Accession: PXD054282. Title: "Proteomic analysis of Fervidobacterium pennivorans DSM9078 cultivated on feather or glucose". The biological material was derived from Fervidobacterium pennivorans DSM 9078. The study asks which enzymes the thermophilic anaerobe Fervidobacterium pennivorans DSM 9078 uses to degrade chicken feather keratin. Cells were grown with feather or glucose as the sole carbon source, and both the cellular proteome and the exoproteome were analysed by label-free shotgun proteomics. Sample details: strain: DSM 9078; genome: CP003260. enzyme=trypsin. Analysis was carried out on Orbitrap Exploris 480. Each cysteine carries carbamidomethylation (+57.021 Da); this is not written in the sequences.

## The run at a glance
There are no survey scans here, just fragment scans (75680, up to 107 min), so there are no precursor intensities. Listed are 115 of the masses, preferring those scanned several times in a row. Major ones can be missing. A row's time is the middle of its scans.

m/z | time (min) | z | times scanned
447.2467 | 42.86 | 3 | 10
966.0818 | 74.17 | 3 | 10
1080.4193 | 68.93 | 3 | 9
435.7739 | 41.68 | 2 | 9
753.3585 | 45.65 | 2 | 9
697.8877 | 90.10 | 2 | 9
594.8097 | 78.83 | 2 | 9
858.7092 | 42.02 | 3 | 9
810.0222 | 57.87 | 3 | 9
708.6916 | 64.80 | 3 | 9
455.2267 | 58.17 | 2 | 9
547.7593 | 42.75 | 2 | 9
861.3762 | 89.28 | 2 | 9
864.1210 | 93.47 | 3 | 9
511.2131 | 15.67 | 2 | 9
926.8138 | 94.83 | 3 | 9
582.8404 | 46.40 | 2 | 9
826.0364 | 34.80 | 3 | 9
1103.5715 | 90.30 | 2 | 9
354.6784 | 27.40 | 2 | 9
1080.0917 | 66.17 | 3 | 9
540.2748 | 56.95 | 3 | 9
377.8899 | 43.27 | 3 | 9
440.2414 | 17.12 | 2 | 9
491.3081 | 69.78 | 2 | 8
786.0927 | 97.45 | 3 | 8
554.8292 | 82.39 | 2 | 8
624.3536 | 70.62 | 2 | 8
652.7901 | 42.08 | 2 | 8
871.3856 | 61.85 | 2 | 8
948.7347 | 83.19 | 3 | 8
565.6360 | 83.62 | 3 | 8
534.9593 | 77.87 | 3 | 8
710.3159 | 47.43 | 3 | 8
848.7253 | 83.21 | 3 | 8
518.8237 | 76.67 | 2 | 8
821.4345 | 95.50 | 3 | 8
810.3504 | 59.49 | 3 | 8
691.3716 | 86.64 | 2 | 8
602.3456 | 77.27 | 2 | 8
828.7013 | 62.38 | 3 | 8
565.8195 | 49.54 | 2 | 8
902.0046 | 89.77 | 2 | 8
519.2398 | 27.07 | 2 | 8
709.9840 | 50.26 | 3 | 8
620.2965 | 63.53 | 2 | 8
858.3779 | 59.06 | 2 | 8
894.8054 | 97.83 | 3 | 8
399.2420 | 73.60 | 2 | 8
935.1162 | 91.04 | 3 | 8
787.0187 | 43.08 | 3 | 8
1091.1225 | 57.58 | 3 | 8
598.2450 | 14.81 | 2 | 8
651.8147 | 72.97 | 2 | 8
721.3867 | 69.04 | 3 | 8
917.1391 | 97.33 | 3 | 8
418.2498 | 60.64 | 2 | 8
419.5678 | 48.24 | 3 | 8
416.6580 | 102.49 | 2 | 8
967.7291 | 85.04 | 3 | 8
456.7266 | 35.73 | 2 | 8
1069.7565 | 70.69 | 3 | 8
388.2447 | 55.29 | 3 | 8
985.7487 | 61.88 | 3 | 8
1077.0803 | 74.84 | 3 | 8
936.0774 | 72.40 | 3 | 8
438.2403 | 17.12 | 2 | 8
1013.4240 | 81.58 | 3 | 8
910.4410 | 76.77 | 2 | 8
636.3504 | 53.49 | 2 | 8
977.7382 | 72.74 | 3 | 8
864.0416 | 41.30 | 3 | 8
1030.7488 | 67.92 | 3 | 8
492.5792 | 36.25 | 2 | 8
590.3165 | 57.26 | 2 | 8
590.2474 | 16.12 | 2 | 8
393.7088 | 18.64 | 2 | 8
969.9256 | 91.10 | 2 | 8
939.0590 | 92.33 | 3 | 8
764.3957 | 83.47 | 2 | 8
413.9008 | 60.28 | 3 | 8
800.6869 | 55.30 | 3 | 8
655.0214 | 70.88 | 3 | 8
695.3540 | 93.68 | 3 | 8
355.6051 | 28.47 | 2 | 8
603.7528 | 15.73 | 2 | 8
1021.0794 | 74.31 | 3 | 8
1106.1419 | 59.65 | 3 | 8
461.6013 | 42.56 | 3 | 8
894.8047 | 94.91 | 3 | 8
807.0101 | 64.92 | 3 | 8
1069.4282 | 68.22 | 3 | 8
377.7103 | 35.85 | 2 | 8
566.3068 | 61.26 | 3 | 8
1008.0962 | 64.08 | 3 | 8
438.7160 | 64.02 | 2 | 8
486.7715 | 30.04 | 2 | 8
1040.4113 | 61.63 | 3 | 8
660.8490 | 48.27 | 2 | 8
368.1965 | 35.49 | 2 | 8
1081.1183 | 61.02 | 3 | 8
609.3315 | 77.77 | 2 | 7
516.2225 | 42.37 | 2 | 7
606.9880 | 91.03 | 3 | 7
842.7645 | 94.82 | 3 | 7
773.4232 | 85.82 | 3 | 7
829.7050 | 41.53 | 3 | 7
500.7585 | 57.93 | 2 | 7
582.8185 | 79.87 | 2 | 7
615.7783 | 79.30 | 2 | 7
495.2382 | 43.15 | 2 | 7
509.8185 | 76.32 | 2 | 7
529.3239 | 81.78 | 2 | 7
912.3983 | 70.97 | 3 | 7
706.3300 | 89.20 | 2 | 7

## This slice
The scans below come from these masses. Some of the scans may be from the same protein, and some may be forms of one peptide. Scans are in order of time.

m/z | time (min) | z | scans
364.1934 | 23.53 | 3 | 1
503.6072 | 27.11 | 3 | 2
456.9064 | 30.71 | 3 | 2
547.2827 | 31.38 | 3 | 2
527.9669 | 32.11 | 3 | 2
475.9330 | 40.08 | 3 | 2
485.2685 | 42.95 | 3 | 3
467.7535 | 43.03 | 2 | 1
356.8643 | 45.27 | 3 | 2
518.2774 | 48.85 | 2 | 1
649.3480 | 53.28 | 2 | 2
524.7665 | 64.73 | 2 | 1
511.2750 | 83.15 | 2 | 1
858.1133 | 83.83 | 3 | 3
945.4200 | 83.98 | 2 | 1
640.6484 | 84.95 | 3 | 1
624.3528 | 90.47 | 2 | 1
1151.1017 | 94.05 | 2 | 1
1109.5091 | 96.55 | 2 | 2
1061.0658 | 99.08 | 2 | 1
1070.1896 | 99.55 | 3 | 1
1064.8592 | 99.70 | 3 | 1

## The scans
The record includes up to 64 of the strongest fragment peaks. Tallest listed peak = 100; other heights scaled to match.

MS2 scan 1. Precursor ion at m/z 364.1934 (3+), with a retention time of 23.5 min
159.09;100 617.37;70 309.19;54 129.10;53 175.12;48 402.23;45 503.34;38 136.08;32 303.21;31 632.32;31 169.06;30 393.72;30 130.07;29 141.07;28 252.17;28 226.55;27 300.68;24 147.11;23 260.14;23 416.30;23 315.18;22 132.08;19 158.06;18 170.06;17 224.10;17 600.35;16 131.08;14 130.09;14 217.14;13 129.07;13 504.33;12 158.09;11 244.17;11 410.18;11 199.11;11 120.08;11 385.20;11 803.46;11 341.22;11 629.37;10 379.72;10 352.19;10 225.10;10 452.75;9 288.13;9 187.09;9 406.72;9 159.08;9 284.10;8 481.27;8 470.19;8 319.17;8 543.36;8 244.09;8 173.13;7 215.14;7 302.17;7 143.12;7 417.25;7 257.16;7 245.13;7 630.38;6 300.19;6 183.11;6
Peak annotations: 175.12 -> y1, 303.21 -> y2, 416.30 -> y3, 252.17 -> y4++, 617.37 -> y5, 309.19 -> y5++, 803.46 -> y6, 402.23 -> y6++, 452.75 -> y7++, 302.17 -> y7+++, 481.27 -> y8++, 158.09 -> y1-NH3, 600.35 -> y5-NH3, 300.19 -> y5-H2O++, 300.68 -> y5-NH3++, 393.72 -> y6-NH3++, 169.06 -> b2-H2O, 159.08 -> a2, 260.14 -> int TW-CO, 288.13 -> int TW, 159.09 -> immonium W
Plausible peptides:
#1 EGTWNSLKR | 99%

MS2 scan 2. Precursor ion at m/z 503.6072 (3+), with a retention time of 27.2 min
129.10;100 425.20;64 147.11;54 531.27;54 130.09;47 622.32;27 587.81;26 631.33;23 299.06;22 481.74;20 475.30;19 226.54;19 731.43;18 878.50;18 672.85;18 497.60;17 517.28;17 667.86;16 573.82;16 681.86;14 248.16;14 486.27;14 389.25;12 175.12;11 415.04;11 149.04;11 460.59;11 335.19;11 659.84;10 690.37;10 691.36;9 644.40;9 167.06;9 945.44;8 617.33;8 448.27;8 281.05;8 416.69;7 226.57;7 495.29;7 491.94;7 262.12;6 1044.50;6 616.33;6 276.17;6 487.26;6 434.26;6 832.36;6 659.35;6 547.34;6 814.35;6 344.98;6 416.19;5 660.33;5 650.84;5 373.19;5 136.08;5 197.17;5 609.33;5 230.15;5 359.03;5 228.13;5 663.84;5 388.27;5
Peak annotations: 147.11 -> y1, 248.16 -> y2, 335.19 -> y3, 448.27 -> y4, 547.34 -> y5, 460.59 -> y11+++, 425.20 -> b6++, 481.74 -> b7++, 531.27 -> b8++, 587.81 -> b9++, 631.33 -> b10++, 681.86 -> b11++, 129.10 -> y1-H2O, 130.09 -> y1-NH3, 230.15 -> y2-H2O, 832.36 -> b6-NH3, 416.19 -> b6-H2O++, 416.69 -> b6-NH3++, 945.44 -> b7-NH3, 1044.50 -> b8-NH3, 622.32 -> b10-H2O++, 672.85 -> b11-H2O++, 497.60 -> p-H2O+++, 136.08 -> immonium Y
Plausible peptides:
#1 EYRREDLVISTK | 99%

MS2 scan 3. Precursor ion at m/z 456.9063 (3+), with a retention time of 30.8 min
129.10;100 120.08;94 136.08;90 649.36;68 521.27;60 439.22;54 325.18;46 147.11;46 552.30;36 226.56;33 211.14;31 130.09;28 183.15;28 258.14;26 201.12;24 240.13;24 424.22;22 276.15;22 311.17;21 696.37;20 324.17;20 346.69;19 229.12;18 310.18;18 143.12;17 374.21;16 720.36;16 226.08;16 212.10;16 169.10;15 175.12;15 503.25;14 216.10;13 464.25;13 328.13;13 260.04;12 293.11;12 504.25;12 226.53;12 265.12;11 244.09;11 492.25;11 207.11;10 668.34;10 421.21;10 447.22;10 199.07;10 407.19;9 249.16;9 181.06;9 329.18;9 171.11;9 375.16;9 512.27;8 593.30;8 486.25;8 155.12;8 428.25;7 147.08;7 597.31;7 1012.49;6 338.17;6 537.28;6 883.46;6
Peak annotations: 147.11 -> y1, 276.15 -> y2, 439.22 -> y3, 552.30 -> y4, 649.36 -> y5, 325.18 -> y5++, 883.46 -> y7, 1012.49 -> y8, 338.17 -> y8+++, 229.12 -> b2, 486.25 -> b4, 720.36 -> b6, 129.10 -> y1-H2O, 130.09 -> y1-NH3, 258.14 -> y2-H2O, 421.21 -> y3-H2O, 201.12 -> a2, 374.21 -> int PLY, 492.25 -> int KEYA, 503.25 -> int PLYE, 136.08 -> immonium Y
Plausible peptides:
#1 VEKEYAPLYEK | 50%
#2 VEKEYAPIYEK | 50%

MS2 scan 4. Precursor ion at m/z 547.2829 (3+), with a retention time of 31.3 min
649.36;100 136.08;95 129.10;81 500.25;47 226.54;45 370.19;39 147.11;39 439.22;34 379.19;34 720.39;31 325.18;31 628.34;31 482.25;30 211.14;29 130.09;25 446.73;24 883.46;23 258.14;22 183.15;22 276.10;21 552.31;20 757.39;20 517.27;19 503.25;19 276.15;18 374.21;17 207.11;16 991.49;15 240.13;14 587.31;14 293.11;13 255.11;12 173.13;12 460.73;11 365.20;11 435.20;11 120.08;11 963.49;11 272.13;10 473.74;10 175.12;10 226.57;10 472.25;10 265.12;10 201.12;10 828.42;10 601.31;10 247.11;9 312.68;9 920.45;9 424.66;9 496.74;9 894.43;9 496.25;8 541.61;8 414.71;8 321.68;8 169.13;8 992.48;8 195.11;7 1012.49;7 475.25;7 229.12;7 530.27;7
Peak annotations: 147.11 -> y1, 276.15 -> y2, 439.22 -> y3, 552.31 -> y4, 649.36 -> y5, 325.18 -> y5++, 720.39 -> y6, 883.46 -> y7, 1012.49 -> y8, 272.13 -> b2, 500.25 -> b4, 628.34 -> b5, 757.39 -> b6, 379.19 -> b6++, 920.45 -> b7, 460.73 -> b7++, 991.49 -> b8, 496.25 -> b8++, 601.31 -> b10++, 129.10 -> y1-H2O, 130.09 -> y1-NH3, 258.14 -> y2-H2O, 255.11 -> b2-NH3, 370.19 -> b6-H2O++, 472.25 -> a4, 963.49 -> a8, 541.61 -> p-NH3+++, 183.15 -> int PL-CO, 201.12 -> int VE-CO, 211.14 -> int PL, 229.12 -> int VE, 265.12 -> int EY-CO, 293.11 -> int EY, 374.21 -> int PLY, 503.25 -> int PLYE, 136.08 -> immonium Y, 496.74 -> b8++ 13C
Plausible peptides:
#1 DRVEKEYAPLYEK | 50%
#2 DRVEKEYAPIYEK | 50%

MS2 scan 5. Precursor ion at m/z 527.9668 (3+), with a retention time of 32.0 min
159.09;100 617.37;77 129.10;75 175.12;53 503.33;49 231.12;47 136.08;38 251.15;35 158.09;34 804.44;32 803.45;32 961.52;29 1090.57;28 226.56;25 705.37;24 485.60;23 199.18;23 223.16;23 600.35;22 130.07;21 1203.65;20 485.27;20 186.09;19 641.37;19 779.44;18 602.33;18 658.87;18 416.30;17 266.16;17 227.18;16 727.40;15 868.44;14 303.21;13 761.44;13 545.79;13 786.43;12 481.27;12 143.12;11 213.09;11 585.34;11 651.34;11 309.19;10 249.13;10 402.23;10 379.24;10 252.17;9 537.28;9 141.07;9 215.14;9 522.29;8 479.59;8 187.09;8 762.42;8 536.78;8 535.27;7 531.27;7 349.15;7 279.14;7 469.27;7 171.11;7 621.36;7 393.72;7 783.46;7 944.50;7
Relative to scan 1, the neutral mass is about 491.32 Da heavier. The peaks in common include scan 1's y2, y3, y4++, y5, y5++, y6, y6++ and y8++.
Peak annotations: 175.12 -> y1, 303.21 -> y2, 416.30 -> y3, 503.33 -> y4, 252.17 -> y4++, 617.37 -> y5, 309.19 -> y5++, 803.45 -> y6, 402.23 -> y6++, 961.52 -> y8, 481.27 -> y8++, 1090.57 -> y9, 545.79 -> y9++, 1203.65 -> y10, 602.33 -> y10++, 658.87 -> y11++, 727.40 -> y12++, 485.27 -> y12+++, 266.16 -> b2, 379.24 -> b3, 621.36 -> b5, 779.44 -> b7, 158.09 -> y1-NH3, 600.35 -> y5-NH3, 786.43 -> y6-NH3, 393.72 -> y6-NH3++, 944.50 -> y8-NH3, 536.78 -> y9-H2O++, 249.13 -> b2-NH3, 761.44 -> b7-H2O, 762.42 -> b7-NH3, 522.29 -> p-NH3+++, 199.18 -> int LL-CO, 223.16 -> int HL-CO, 227.18 -> int LL, 251.15 -> int HL, 159.09 -> immonium W, 485.60 -> y12+++ 13C, 537.28 -> y9-H2O++ 13C
Plausible peptides:
#1 KHLLEGTWNSLKR | 99%

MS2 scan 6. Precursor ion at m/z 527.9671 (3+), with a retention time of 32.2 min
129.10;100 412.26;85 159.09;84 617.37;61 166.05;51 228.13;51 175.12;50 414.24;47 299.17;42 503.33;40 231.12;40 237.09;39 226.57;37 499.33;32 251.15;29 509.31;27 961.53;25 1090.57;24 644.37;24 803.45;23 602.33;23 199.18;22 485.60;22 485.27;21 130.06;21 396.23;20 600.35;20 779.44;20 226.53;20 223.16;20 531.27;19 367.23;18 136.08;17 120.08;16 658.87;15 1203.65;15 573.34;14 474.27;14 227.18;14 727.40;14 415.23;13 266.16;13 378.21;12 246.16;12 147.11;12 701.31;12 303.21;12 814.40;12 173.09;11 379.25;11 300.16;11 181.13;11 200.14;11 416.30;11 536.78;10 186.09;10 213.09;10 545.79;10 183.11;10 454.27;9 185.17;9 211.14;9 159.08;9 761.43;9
The same precursor as scan 5 and at about the same time. Recurring here: that scan's y8, y9, y9++, y10, y10++, y11++, y12++ and y12+++.
Peak annotations: 175.12 -> y1, 303.21 -> y2, 416.30 -> y3, 503.33 -> y4, 617.37 -> y5, 803.45 -> y6, 961.53 -> y8, 1090.57 -> y9, 545.79 -> y9++, 1203.65 -> y10, 602.33 -> y10++, 658.87 -> y11++, 727.40 -> y12++, 485.27 -> y12+++, 266.16 -> b2, 379.25 -> b3, 779.44 -> b7, 200.14 -> y3-NH3++, 600.35 -> y5-NH3, 536.78 -> y9-H2O++, 761.43 -> b7-H2O, 300.16 -> int LEG, 159.09 -> immonium W, 485.60 -> y12+++ 13C
Plausible peptides:
#1 KHLLEGTWNSLKR | 99%

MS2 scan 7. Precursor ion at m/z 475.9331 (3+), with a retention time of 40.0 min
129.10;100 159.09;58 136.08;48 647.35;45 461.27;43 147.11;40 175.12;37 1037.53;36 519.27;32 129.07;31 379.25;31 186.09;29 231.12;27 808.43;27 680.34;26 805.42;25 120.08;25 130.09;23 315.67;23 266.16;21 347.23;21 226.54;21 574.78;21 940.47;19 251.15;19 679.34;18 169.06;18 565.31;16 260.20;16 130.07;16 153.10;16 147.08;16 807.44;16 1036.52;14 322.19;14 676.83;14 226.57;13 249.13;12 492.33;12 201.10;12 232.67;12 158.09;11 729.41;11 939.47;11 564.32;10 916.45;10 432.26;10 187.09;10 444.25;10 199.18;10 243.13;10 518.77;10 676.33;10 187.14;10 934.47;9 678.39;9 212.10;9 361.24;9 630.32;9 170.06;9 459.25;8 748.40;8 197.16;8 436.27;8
Against scan 5, this peptide measures about 156.10 Da lighter. Recurring here: that scan's b2 and b3. Moved by the same mass: that scan's y2 to 147.11 (y1 here), y3 to 260.20 (y2 here), y4 to 347.23 (y3 here), y5 to 461.27 (y4 here), y6 to 647.35 (y5 here).
Peak annotations: 147.11 -> y1, 260.20 -> y2, 347.23 -> y3, 461.27 -> y4, 647.35 -> y5, 748.40 -> y6, 805.42 -> y7, 934.47 -> y8, 266.16 -> b2, 379.25 -> b3, 492.33 -> b4, 678.39 -> b6, 129.10 -> y1-H2O, 130.09 -> y1-NH3, 444.25 -> y4-NH3, 630.32 -> y5-NH3, 315.67 -> y5-NH3++, 916.45 -> y8-H2O, 249.13 -> b2-NH3, 361.24 -> b3-H2O, 159.09 -> immonium W
Plausible peptides:
#1 KHLLEGTWNSLK | 99%

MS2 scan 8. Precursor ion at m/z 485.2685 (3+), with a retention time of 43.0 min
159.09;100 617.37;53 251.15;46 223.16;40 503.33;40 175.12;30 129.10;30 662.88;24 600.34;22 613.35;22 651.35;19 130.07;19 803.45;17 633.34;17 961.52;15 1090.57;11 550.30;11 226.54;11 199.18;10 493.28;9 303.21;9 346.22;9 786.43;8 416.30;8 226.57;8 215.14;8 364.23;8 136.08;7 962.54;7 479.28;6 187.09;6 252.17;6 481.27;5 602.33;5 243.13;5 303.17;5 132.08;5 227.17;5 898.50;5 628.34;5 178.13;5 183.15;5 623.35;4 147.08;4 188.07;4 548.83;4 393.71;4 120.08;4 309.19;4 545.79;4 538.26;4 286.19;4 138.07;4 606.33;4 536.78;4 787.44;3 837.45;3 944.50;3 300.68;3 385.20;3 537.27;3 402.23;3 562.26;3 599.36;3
Against scan 5, this peptide measures about 128.09 Da lighter. Shared peaks include that scan's y5++, y6, y6++, y8, y8++, y9, y9++ and y10++. Moved by the same mass: scan 5's b3 to 251.15 (b2 here), b5 to 493.28 (b4 here), b7 to 651.35 (b6 here).
Peak annotations: 175.12 -> y1, 303.21 -> y2, 416.30 -> y3, 503.33 -> y4, 252.17 -> y4++, 617.37 -> y5, 309.19 -> y5++, 803.45 -> y6, 402.23 -> y6++, 961.52 -> y8, 481.27 -> y8++, 1090.57 -> y9, 545.79 -> y9++, 602.33 -> y10++, 251.15 -> b2, 364.23 -> b3, 493.28 -> b4, 550.30 -> b5, 651.35 -> b6, 286.19 -> y2-NH3, 599.36 -> y5-H2O, 600.34 -> y5-NH3, 300.68 -> y5-NH3++, 786.43 -> y6-NH3, 393.71 -> y6-NH3++, 944.50 -> y8-NH3, 536.78 -> y9-H2O++, 537.27 -> y9-NH3++, 346.22 -> b3-H2O, 633.34 -> b6-H2O, 223.16 -> a2, 623.35 -> a6, 199.18 -> int LL-CO, 215.14 -> int LE-CO, 227.17 -> int LL, 243.13 -> int LE, 159.09 -> immonium W
Plausible peptides:
#1 HLLEGTWNSLKR | 99%

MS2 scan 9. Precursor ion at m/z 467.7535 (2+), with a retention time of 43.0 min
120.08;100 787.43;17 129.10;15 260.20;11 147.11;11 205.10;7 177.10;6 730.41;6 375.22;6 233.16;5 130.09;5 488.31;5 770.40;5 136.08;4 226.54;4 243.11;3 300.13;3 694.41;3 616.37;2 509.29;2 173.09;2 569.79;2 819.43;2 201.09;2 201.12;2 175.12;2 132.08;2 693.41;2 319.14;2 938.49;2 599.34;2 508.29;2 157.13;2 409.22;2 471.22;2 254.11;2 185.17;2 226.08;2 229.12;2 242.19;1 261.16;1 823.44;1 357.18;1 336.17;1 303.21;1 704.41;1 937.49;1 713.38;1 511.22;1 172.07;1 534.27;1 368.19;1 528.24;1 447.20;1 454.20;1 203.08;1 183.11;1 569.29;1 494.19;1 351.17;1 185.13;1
Peak annotations: 147.11 -> y1, 260.20 -> y2, 375.22 -> y3, 488.31 -> y4, 616.37 -> y5, 730.41 -> y6, 787.43 -> y7, 205.10 -> b2, 319.14 -> b3, 447.20 -> b4, 129.10 -> y1-H2O, 130.09 -> y1-NH3, 242.19 -> y2-H2O, 599.34 -> y5-NH3, 713.38 -> y6-NH3, 770.40 -> y7-NH3, 177.10 -> a2, 172.07 -> int GN, 201.12 -> int LD-CO, 229.12 -> int LD, 243.11 -> int NQ, 300.13 -> int GNQ, 357.18 -> int QLD, 471.22 -> int NQLD, 120.08 -> immonium F
Plausible peptides:
#1 FGNQLDLK | 99%

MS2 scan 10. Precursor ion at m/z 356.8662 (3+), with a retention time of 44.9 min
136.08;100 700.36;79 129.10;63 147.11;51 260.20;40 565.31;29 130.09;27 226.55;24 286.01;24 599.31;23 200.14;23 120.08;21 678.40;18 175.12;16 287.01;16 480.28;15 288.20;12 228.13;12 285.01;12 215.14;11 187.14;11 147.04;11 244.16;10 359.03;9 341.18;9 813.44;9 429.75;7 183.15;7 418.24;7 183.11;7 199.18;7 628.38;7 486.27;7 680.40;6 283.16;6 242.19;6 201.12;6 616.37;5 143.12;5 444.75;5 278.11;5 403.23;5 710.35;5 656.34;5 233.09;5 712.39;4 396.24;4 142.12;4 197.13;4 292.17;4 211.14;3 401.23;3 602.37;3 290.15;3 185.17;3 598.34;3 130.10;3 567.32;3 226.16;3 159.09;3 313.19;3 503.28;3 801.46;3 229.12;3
Peak annotations: 175.12 -> y1, 290.15 -> y2, 418.24 -> y3, 565.31 -> y4, 283.16 -> y4++, 678.40 -> y5, 396.24 -> y6++, 278.11 -> b2, 444.75 -> y7-NH3++, 486.27 -> b4-H2O, 120.08 -> immonium F, 136.08 -> immonium Y
Plausible peptides:
#1 YNLIFKDR | 90%

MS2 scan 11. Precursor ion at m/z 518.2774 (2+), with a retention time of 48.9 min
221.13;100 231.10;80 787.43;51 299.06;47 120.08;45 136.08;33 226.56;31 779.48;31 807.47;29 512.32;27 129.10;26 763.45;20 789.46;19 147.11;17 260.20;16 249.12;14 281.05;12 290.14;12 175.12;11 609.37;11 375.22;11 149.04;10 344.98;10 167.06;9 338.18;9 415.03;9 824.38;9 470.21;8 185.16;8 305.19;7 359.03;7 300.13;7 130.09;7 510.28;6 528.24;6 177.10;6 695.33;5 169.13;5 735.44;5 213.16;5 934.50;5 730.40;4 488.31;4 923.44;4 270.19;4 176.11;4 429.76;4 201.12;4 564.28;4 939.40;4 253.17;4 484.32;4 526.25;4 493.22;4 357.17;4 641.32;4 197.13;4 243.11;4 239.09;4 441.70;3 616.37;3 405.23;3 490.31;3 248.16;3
Against scan 9, this peptide measures about 101.05 Da heavier. Recurring here: scan 9's y1, y2, y3, y4, y5, y6 and y7.
Peak annotations: 147.11 -> y1, 260.20 -> y2, 375.22 -> y3, 488.31 -> y4, 616.37 -> y5, 730.40 -> y6, 787.43 -> y7, 934.50 -> y8, 249.12 -> b2, 129.10 -> y1-H2O, 130.09 -> y1-NH3, 221.13 -> a2, 300.13 -> int GNQ, 357.17 -> int QLD, 120.08 -> immonium F
Plausible peptides:
#1 TFGNQLDLK | 99%

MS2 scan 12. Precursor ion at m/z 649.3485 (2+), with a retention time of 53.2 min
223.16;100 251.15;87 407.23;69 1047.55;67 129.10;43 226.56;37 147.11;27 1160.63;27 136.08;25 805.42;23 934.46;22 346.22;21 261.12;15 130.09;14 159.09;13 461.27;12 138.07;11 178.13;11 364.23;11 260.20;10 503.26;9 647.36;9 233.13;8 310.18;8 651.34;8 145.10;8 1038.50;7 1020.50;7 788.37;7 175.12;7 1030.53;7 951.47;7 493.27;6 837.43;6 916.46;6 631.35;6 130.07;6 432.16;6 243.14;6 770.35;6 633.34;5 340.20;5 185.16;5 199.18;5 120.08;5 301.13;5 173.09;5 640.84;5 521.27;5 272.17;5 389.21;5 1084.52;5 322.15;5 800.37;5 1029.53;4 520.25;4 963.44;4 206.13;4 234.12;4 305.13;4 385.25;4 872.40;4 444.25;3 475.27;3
Relative to scan 7, this peptide measures about 128.10 Da lighter. Recurring here: scan 7's y1, y2, y4, y5, y7 and y8. Shifted by that mass: scan 7's b3 to 251.15 (b2 here), b4 to 364.23 (b3 here).
Peak annotations: 147.11 -> y1, 260.20 -> y2, 461.27 -> y4, 647.36 -> y5, 805.42 -> y7, 934.46 -> y8, 1047.55 -> y9, 1160.63 -> y10, 251.15 -> b2, 364.23 -> b3, 493.27 -> b4, 651.34 -> b6, 837.43 -> b7, 951.47 -> b8, 1038.50 -> b9, 129.10 -> y1-H2O, 130.09 -> y1-NH3, 1029.53 -> y9-H2O, 346.22 -> b3-H2O, 475.27 -> b4-H2O, 633.34 -> b6-H2O, 223.16 -> a2, 640.84 -> p-NH3++, 301.13 -> int WN, 159.09 -> immonium W
Plausible peptides:
#1 HLLEGTWNSLK | 99%

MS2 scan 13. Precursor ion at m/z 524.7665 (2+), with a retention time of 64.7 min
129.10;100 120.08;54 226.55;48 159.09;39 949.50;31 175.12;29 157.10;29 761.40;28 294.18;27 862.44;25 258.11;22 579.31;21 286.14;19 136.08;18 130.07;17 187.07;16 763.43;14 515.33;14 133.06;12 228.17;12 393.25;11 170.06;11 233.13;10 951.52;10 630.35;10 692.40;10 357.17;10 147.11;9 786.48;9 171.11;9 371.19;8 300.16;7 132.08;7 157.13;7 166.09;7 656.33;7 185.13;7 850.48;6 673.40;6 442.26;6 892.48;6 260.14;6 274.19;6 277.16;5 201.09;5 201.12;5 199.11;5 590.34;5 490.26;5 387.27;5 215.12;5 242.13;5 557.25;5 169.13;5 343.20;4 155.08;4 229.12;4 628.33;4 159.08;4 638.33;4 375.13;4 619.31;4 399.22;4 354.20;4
Peak annotations: 175.12 -> y1, 274.19 -> y2, 387.27 -> y3, 515.33 -> y4, 630.35 -> y5, 761.40 -> y6, 862.44 -> y7, 260.14 -> a2, 159.09 -> immonium W
Plausible peptides:
#1 WTMDQIVR | 99%

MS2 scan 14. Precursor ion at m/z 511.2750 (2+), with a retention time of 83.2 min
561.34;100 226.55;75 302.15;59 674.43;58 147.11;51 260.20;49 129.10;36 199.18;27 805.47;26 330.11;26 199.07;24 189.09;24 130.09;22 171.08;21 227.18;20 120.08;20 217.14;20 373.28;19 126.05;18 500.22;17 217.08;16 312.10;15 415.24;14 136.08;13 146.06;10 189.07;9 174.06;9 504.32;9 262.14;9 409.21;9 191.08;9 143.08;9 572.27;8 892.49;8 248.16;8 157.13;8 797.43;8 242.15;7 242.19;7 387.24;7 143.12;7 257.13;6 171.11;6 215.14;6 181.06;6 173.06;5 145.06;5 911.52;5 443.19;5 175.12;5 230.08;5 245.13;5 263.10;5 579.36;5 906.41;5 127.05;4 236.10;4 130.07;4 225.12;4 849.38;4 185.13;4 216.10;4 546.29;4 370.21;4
Peak annotations: 147.11 -> y1, 260.20 -> y2, 373.28 -> y3, 504.32 -> y4, 561.34 -> y5, 674.43 -> y6, 805.47 -> y7, 892.49 -> y8, 217.08 -> b2, 129.10 -> y1-H2O, 130.09 -> y1-NH3, 242.19 -> y2-H2O, 199.07 -> b2-H2O, 330.11 -> b3-H2O, 443.19 -> b4-H2O, 500.22 -> b5-H2O, 189.09 -> a2, 143.12 -> int LG-CO, 171.11 -> int LG, 189.07 -> int GM, 199.18 -> int IL-CO, 217.14 -> int ML-CO, 227.18 -> int IL, 245.13 -> int ML, 302.15 -> int MLG
Plausible peptides:
#1 ESMLGMILK | 99%

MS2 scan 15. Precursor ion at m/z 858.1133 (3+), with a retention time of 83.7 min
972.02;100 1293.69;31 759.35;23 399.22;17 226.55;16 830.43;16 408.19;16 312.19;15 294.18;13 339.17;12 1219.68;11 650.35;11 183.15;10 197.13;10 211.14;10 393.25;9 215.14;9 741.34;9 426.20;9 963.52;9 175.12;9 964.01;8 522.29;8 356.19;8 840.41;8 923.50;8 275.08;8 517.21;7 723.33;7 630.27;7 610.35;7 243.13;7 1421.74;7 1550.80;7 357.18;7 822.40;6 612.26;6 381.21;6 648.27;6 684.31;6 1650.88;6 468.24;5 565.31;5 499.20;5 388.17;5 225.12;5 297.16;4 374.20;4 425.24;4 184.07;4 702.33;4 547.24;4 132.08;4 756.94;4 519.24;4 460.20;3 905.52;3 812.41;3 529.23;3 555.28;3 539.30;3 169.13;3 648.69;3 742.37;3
Peak annotations: 175.12 -> y1, 565.31 -> y4, 905.52 -> y7, 1293.69 -> y10, 1421.74 -> y11, 1550.80 -> y12, 923.50 -> y15++, 972.02 -> y16++, 243.13 -> b2, 357.18 -> b3, 517.21 -> b4, 963.52 -> y16-NH3++, 225.12 -> b2-H2O, 339.17 -> b3-H2O, 499.20 -> b4-H2O, 215.14 -> a2, 294.18 -> int PPV, 388.17 -> int LNC, 393.25 -> int PPVV, 425.24 -> int PVVE, 522.29 -> int PPVVE, 650.35 -> int PPVVEQ
Plausible peptides:
#1 ELNCIPPVVEQPQYNLIFKDR | 99%

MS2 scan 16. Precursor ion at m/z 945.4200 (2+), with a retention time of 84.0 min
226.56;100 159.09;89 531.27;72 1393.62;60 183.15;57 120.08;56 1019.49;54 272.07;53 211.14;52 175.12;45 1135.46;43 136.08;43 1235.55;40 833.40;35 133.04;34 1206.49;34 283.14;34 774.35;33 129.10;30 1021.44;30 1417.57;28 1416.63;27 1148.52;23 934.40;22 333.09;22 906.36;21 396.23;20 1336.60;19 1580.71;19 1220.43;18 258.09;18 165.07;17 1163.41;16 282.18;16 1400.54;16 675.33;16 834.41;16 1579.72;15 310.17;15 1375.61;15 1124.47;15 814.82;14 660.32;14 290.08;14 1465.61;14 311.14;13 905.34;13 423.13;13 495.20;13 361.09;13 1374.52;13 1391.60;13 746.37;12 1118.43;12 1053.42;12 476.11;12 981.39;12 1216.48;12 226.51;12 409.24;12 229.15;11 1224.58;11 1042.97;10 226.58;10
Peak annotations: 175.12 -> y1, 675.33 -> y5, 746.37 -> y6, 833.40 -> y7, 1019.49 -> y8, 1148.52 -> y9, 1235.55 -> y10, 1336.60 -> y11, 1393.62 -> y12, 1579.72 -> y13, 311.14 -> b2, 1375.61 -> y12-H2O, 283.14 -> a2, 120.08 -> immonium F, 136.08 -> immonium Y, 159.09 -> immonium W
Plausible peptides:
#1 FYWGTSEWSAEEIER | 99%

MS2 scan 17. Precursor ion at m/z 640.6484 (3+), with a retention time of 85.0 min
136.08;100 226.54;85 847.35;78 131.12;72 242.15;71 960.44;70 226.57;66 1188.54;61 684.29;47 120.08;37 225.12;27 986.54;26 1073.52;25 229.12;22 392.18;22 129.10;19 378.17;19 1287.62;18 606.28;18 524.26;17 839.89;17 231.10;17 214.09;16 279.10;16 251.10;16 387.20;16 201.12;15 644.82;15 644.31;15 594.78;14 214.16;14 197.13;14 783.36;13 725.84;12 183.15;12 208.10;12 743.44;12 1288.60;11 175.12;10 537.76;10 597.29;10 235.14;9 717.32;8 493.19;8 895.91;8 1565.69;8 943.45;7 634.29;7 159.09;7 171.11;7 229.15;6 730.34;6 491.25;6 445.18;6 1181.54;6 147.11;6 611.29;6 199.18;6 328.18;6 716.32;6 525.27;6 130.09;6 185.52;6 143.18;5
Peak annotations: 231.10 -> y2, 387.20 -> y3, 524.26 -> y4, 684.29 -> y5, 847.35 -> y6, 960.44 -> y7, 1073.52 -> y8, 1188.54 -> y9, 594.78 -> y9++, 1287.62 -> y10, 644.31 -> y10++, 725.84 -> y11++, 783.36 -> y12++, 839.89 -> y13++, 242.15 -> b2, 225.12 -> b2-NH3, 214.16 -> a2, 201.12 -> int LD-CO, 229.12 -> int LD, 251.10 -> int DY-CO, 279.10 -> int DY, 378.17 -> int DYV, 392.18 -> int LDY, 491.25 -> int LDYV, 493.19 -> int DYVD, 136.08 -> immonium Y, 644.82 -> y10++ 13C
Plausible peptides:
#1 LQLDYVDILYCHRPD | 99%

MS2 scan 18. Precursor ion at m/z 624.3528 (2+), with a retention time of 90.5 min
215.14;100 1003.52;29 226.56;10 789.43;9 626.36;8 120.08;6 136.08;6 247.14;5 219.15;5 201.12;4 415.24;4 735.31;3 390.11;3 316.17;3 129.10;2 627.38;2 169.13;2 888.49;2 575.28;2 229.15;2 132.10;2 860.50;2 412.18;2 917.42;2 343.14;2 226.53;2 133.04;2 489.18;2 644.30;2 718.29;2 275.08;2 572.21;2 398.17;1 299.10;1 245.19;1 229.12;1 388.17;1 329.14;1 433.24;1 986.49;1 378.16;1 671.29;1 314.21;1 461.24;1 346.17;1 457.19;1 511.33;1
Peak annotations: 132.10 -> y1, 245.19 -> y2, 511.33 -> b4, 626.36 -> b5, 789.43 -> b6, 888.49 -> b7, 1003.52 -> b8, 986.49 -> b8-NH3, 860.50 -> a7, 378.16 -> int DYV, 136.08 -> immonium Y
Plausible peptides:
#1 RLQLDYVDIL | 99%

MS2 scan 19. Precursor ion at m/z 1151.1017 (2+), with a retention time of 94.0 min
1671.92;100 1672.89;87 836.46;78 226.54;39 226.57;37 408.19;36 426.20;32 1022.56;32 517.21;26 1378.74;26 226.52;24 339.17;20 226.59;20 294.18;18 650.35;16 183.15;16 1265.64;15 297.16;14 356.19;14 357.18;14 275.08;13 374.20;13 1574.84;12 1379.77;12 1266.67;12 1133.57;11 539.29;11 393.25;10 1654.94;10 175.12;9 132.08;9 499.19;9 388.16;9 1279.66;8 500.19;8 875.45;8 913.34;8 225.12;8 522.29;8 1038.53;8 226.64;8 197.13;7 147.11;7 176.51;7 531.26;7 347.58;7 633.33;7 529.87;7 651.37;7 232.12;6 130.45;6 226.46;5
Against scan 15, the neutral mass is about 271.13 Da lighter. Shared peaks include scan 15's b3 and b4. Moved by the same mass, divided by the ion's charge: that scan's y4 to 294.18 (y2 here), y10 to 1022.56 (y8 here), y16++ to 836.46 (y14++ here).
Peak annotations: 147.11 -> y1, 294.18 -> y2, 1022.56 -> y8, 1378.74 -> y11, 1574.84 -> y13, 1671.92 -> y14, 836.46 -> y14++, 357.18 -> b3, 517.21 -> b4, 225.12 -> b2-H2O, 339.17 -> b3-H2O, 499.19 -> b4-H2O, 500.19 -> b4-NH3, 1133.57 -> b10-H2O, 197.13 -> int PV, 275.08 -> int NC, 388.16 -> int LNC, 393.25 -> int PPVV, 650.35 -> int PPVVEQ
Plausible peptides:
#1 ELNCIPPVVEQPQYNLIFK | 90%

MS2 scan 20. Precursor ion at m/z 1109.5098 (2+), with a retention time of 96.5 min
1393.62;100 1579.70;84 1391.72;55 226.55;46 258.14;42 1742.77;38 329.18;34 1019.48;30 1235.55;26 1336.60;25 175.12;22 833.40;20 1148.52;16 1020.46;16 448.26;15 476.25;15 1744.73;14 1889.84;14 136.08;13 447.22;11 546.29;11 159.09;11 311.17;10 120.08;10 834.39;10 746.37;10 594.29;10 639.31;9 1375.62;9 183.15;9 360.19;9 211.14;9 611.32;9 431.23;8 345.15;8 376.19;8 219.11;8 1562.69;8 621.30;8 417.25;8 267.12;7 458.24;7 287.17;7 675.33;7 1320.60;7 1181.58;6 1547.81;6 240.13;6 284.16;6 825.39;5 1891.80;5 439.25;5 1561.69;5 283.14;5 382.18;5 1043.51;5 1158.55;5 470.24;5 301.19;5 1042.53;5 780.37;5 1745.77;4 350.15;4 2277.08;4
Against scan 16, this peptide measures about 328.18 Da heavier. Shared peaks include scan 16's y6, y7, y8, y9, y10, y11, y12 and y13. Shifted by that mass: that scan's b2 to 639.31 (b6 here).
Peak annotations: 175.12 -> y1, 417.25 -> y3, 546.29 -> y4, 675.33 -> y5, 746.37 -> y6, 833.40 -> y7, 1019.48 -> y8, 1148.52 -> y9, 1235.55 -> y10, 1336.60 -> y11, 1393.62 -> y12, 1579.70 -> y13, 1742.77 -> y14, 1889.84 -> y15, 258.14 -> b3, 329.18 -> b4, 476.25 -> b5, 639.31 -> b6, 825.39 -> b7, 1375.62 -> y12-H2O, 1561.69 -> y13-H2O, 240.13 -> b3-H2O, 311.17 -> b4-H2O, 458.24 -> b5-H2O, 621.30 -> b6-H2O, 301.19 -> a4, 448.26 -> a5, 611.32 -> a6, 219.11 -> int AF, 345.15 -> int WGT, 350.15 -> int YW, 382.18 -> int AFY, 120.08 -> immonium F, 136.08 -> immonium Y, 159.09 -> immonium W, 1562.69 -> y13-H2O 13C
Plausible peptides:
#1 SGLAFYWGTSEWSAEEIER | 99%

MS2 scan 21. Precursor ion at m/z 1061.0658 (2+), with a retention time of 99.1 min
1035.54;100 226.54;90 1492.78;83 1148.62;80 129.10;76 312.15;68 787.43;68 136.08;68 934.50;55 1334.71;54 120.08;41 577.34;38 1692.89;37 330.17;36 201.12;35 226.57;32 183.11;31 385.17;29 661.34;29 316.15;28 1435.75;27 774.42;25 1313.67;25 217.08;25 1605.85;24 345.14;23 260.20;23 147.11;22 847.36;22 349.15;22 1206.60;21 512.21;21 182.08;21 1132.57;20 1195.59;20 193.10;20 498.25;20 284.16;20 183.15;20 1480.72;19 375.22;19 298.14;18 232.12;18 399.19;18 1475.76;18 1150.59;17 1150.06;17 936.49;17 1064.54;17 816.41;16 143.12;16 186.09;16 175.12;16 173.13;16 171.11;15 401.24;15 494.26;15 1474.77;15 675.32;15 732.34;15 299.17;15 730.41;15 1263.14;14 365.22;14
Compared with scan 11, this peptide measures about 1085.58 Da heavier. The peaks in common include that scan's y1, y2, y3, y6 and y8. Moved by the same mass: scan 11's b2 to 1334.71 (b12 here).
Peak annotations: 147.11 -> y1, 260.20 -> y2, 375.22 -> y3, 730.41 -> y6, 934.50 -> y8, 1035.54 -> y9, 1148.62 -> y10, 1435.75 -> y12, 1492.78 -> y13, 1605.85 -> y14, 1692.89 -> y15, 201.12 -> b2, 330.17 -> b3, 1334.71 -> b12, 129.10 -> y1-H2O, 1474.77 -> y13-H2O, 1475.76 -> y13-NH3, 183.11 -> b2-H2O, 312.15 -> b3-H2O, 498.25 -> b5-H2O, 173.13 -> a2, 143.12 -> int LG-CO, 171.11 -> int LG, 217.08 -> int SE, 298.14 -> int SEV-H2O, 316.15 -> int SEV, 120.08 -> immonium F
Plausible peptides:
#1 ISEVSLGTWLTFGNQLDLK | 99%

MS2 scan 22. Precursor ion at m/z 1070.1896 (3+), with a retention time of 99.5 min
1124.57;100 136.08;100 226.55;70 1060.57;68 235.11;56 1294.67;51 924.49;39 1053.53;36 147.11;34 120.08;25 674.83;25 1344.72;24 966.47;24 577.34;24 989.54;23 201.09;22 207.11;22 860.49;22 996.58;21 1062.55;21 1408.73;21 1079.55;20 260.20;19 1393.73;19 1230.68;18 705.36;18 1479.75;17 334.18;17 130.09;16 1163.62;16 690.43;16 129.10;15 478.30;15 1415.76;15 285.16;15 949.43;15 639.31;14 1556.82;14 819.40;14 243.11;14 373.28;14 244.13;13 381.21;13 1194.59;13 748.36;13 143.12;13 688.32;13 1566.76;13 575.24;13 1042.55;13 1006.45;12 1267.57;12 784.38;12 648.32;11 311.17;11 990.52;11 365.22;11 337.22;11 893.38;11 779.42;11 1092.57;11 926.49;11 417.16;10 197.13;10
Compared with scan 14, this peptide measures about 2187.01 Da heavier. The peaks in common include that scan's y1, y2 and y3.
Peak annotations: 147.11 -> y1, 260.20 -> y2, 373.28 -> y3, 577.34 -> y5, 924.49 -> y8, 1053.53 -> y9, 1124.57 -> y10, 1294.67 -> y12, 1408.73 -> y13, 1479.75 -> y14, 235.11 -> b2, 334.18 -> b3, 705.36 -> b7, 819.40 -> b8, 966.47 -> b9, 1079.55 -> b10, 1194.59 -> b11, 1566.76 -> b15, 129.10 -> y1-H2O, 130.09 -> y1-NH3, 860.49 -> y8-CH4SO, 989.54 -> y9-CH4SO, 1060.57 -> y10-CH4SO, 1230.68 -> y12-CH4SO, 1344.72 -> y13-CH4SO, 1415.76 -> y14-CH4SO, 575.24 -> b6-NH3, 688.32 -> b7-NH3, 207.11 -> a2, 201.09 -> int AE, 243.11 -> int ANG, 285.16 -> int NGI, 417.16 -> int DTAE, 120.08 -> immonium F, 136.08 -> immonium Y
Plausible peptides:
#1 YAVSNGINFIDTAEAYANGIAESM(+15.99)LGM(+15.99)ILK | 99%

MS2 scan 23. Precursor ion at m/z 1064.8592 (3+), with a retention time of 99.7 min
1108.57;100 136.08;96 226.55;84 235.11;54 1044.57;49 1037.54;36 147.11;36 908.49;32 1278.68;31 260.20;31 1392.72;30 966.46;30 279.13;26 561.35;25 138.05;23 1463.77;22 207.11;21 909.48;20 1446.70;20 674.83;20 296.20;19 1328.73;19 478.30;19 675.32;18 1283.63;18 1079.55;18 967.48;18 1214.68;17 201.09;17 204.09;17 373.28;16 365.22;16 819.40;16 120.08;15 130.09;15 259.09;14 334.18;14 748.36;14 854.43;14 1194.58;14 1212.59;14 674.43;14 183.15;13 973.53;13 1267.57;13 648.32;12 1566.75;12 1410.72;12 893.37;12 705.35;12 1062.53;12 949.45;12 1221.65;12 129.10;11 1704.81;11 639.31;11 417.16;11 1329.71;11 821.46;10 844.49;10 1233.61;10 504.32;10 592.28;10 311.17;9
Against scan 22, the neutral mass is about 15.99 Da lighter. Recurring here: that scan's b8, b9, b10, b11, b15, y1, y2 and y3. Moved by the same mass: scan 22's y5 to 561.35, y8 to 908.49, y9 to 1037.54, y10 to 1108.57, y12 to 1278.68.
Peak annotations: 147.11 -> y1, 260.20 -> y2, 373.28 -> y3, 504.32 -> y4, 561.35 -> y5, 674.43 -> y6, 821.46 -> y7, 908.49 -> y8, 1037.54 -> y9, 1108.57 -> y10, 1221.65 -> y11, 1278.68 -> y12, 1392.72 -> y13, 1463.77 -> y14, 235.11 -> b2, 334.18 -> b3, 592.28 -> b6, 705.35 -> b7, 819.40 -> b8, 966.46 -> b9, 1079.55 -> b10, 1194.58 -> b11, 1566.75 -> b15, 129.10 -> y1-H2O, 130.09 -> y1-NH3, 973.53 -> y9-CH4SO, 1044.57 -> y10-CH4SO, 1214.68 -> y12-CH4SO, 1328.73 -> y13-CH4SO, 949.45 -> b9-NH3, 1062.53 -> b10-NH3, 207.11 -> a2, 201.09 -> int AE, 417.16 -> int DTAE, 120.08 -> immonium F, 136.08 -> immonium Y
Plausible peptides:
#1 YAVSNGINFIDTAEAYANGIAESM(+15.99)LGMILK | 99%

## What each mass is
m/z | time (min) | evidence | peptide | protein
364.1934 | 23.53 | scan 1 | EGTWNSLKR | Oxidoreductase, aryl-alcohol dehydrogenase like protein (H9UC78)
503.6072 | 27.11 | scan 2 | EYRREDLVISTK | Oxidoreductase, aryl-alcohol dehydrogenase like protein (H9UC78)
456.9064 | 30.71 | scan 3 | VEKEYAPLYEK (I or L uncertain) | Oxidoreductase, aryl-alcohol dehydrogenase like protein (H9UC78)
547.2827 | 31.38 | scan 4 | DRVEKEYAPLYEK (I or L uncertain) | Oxidoreductase, aryl-alcohol dehydrogenase like protein (H9UC78)
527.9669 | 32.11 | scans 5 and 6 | KHLLEGTWNSLKR | Oxidoreductase, aryl-alcohol dehydrogenase like protein (H9UC78)
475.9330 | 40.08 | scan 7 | KHLLEGTWNSLK | Oxidoreductase, aryl-alcohol dehydrogenase like protein (H9UC78)
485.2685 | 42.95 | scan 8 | HLLEGTWNSLKR | Oxidoreductase, aryl-alcohol dehydrogenase like protein (H9UC78)
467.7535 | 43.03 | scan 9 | FGNQLDLK | Oxidoreductase, aryl-alcohol dehydrogenase like protein (H9UC78)
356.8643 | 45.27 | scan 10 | YNLIFKDR | Oxidoreductase, aryl-alcohol dehydrogenase like protein (H9UC78)
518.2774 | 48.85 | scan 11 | TFGNQLDLK | Oxidoreductase, aryl-alcohol dehydrogenase like protein (H9UC78)
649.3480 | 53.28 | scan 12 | HLLEGTWNSLK | Oxidoreductase, aryl-alcohol dehydrogenase like protein (H9UC78)
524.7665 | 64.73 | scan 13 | WTMDQIVR | Oxidoreductase, aryl-alcohol dehydrogenase like protein (H9UC78)
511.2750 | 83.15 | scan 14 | ESMLGMILK | Oxidoreductase, aryl-alcohol dehydrogenase like protein (H9UC78)
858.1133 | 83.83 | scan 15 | ELNCIPPVVEQPQYNLIFKDR | Oxidoreductase, aryl-alcohol dehydrogenase like protein (H9UC78)
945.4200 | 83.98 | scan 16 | FYWGTSEWSAEEIER | Oxidoreductase, aryl-alcohol dehydrogenase like protein (H9UC78)
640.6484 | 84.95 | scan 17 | LQLDYVDILYCHRPD | Oxidoreductase, aryl-alcohol dehydrogenase like protein (H9UC78)
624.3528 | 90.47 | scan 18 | RLQLDYVDIL | Oxidoreductase, aryl-alcohol dehydrogenase like protein (H9UC78)
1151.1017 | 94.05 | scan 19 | ELNCIPPVVEQPQYNLIFK | Oxidoreductase, aryl-alcohol dehydrogenase like protein (H9UC78)
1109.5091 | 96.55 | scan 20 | SGLAFYWGTSEWSAEEIER | Oxidoreductase, aryl-alcohol dehydrogenase like protein (H9UC78)
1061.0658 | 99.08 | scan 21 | ISEVSLGTWLTFGNQLDLK | Oxidoreductase, aryl-alcohol dehydrogenase like protein (H9UC78)
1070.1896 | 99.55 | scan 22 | YAVSNGINFIDTAEAYANGIAESM(+15.99)LGM(+15.99)ILK | Oxidoreductase, aryl-alcohol dehydrogenase like protein (H9UC78)
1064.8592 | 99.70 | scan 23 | YAVSNGINFIDTAEAYANGIAESM(+15.99)LGMILK | Oxidoreductase, aryl-alcohol dehydrogenase like protein (H9UC78)

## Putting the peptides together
- Scans 1, 2, 3, 4, 5, 6, 7, 8, 9, 10, 11, 12, 13, 14, 15, 16, 17, 18, 19, 20, 21, 22 and 23: 21 peptides of Oxidoreductase, aryl-alcohol dehydrogenase like protein (Ferpe_1012, H9UC78). These scans cover residues 13-31, 39-80, 96-123, 133-159 and 166-197 of its 317 residues.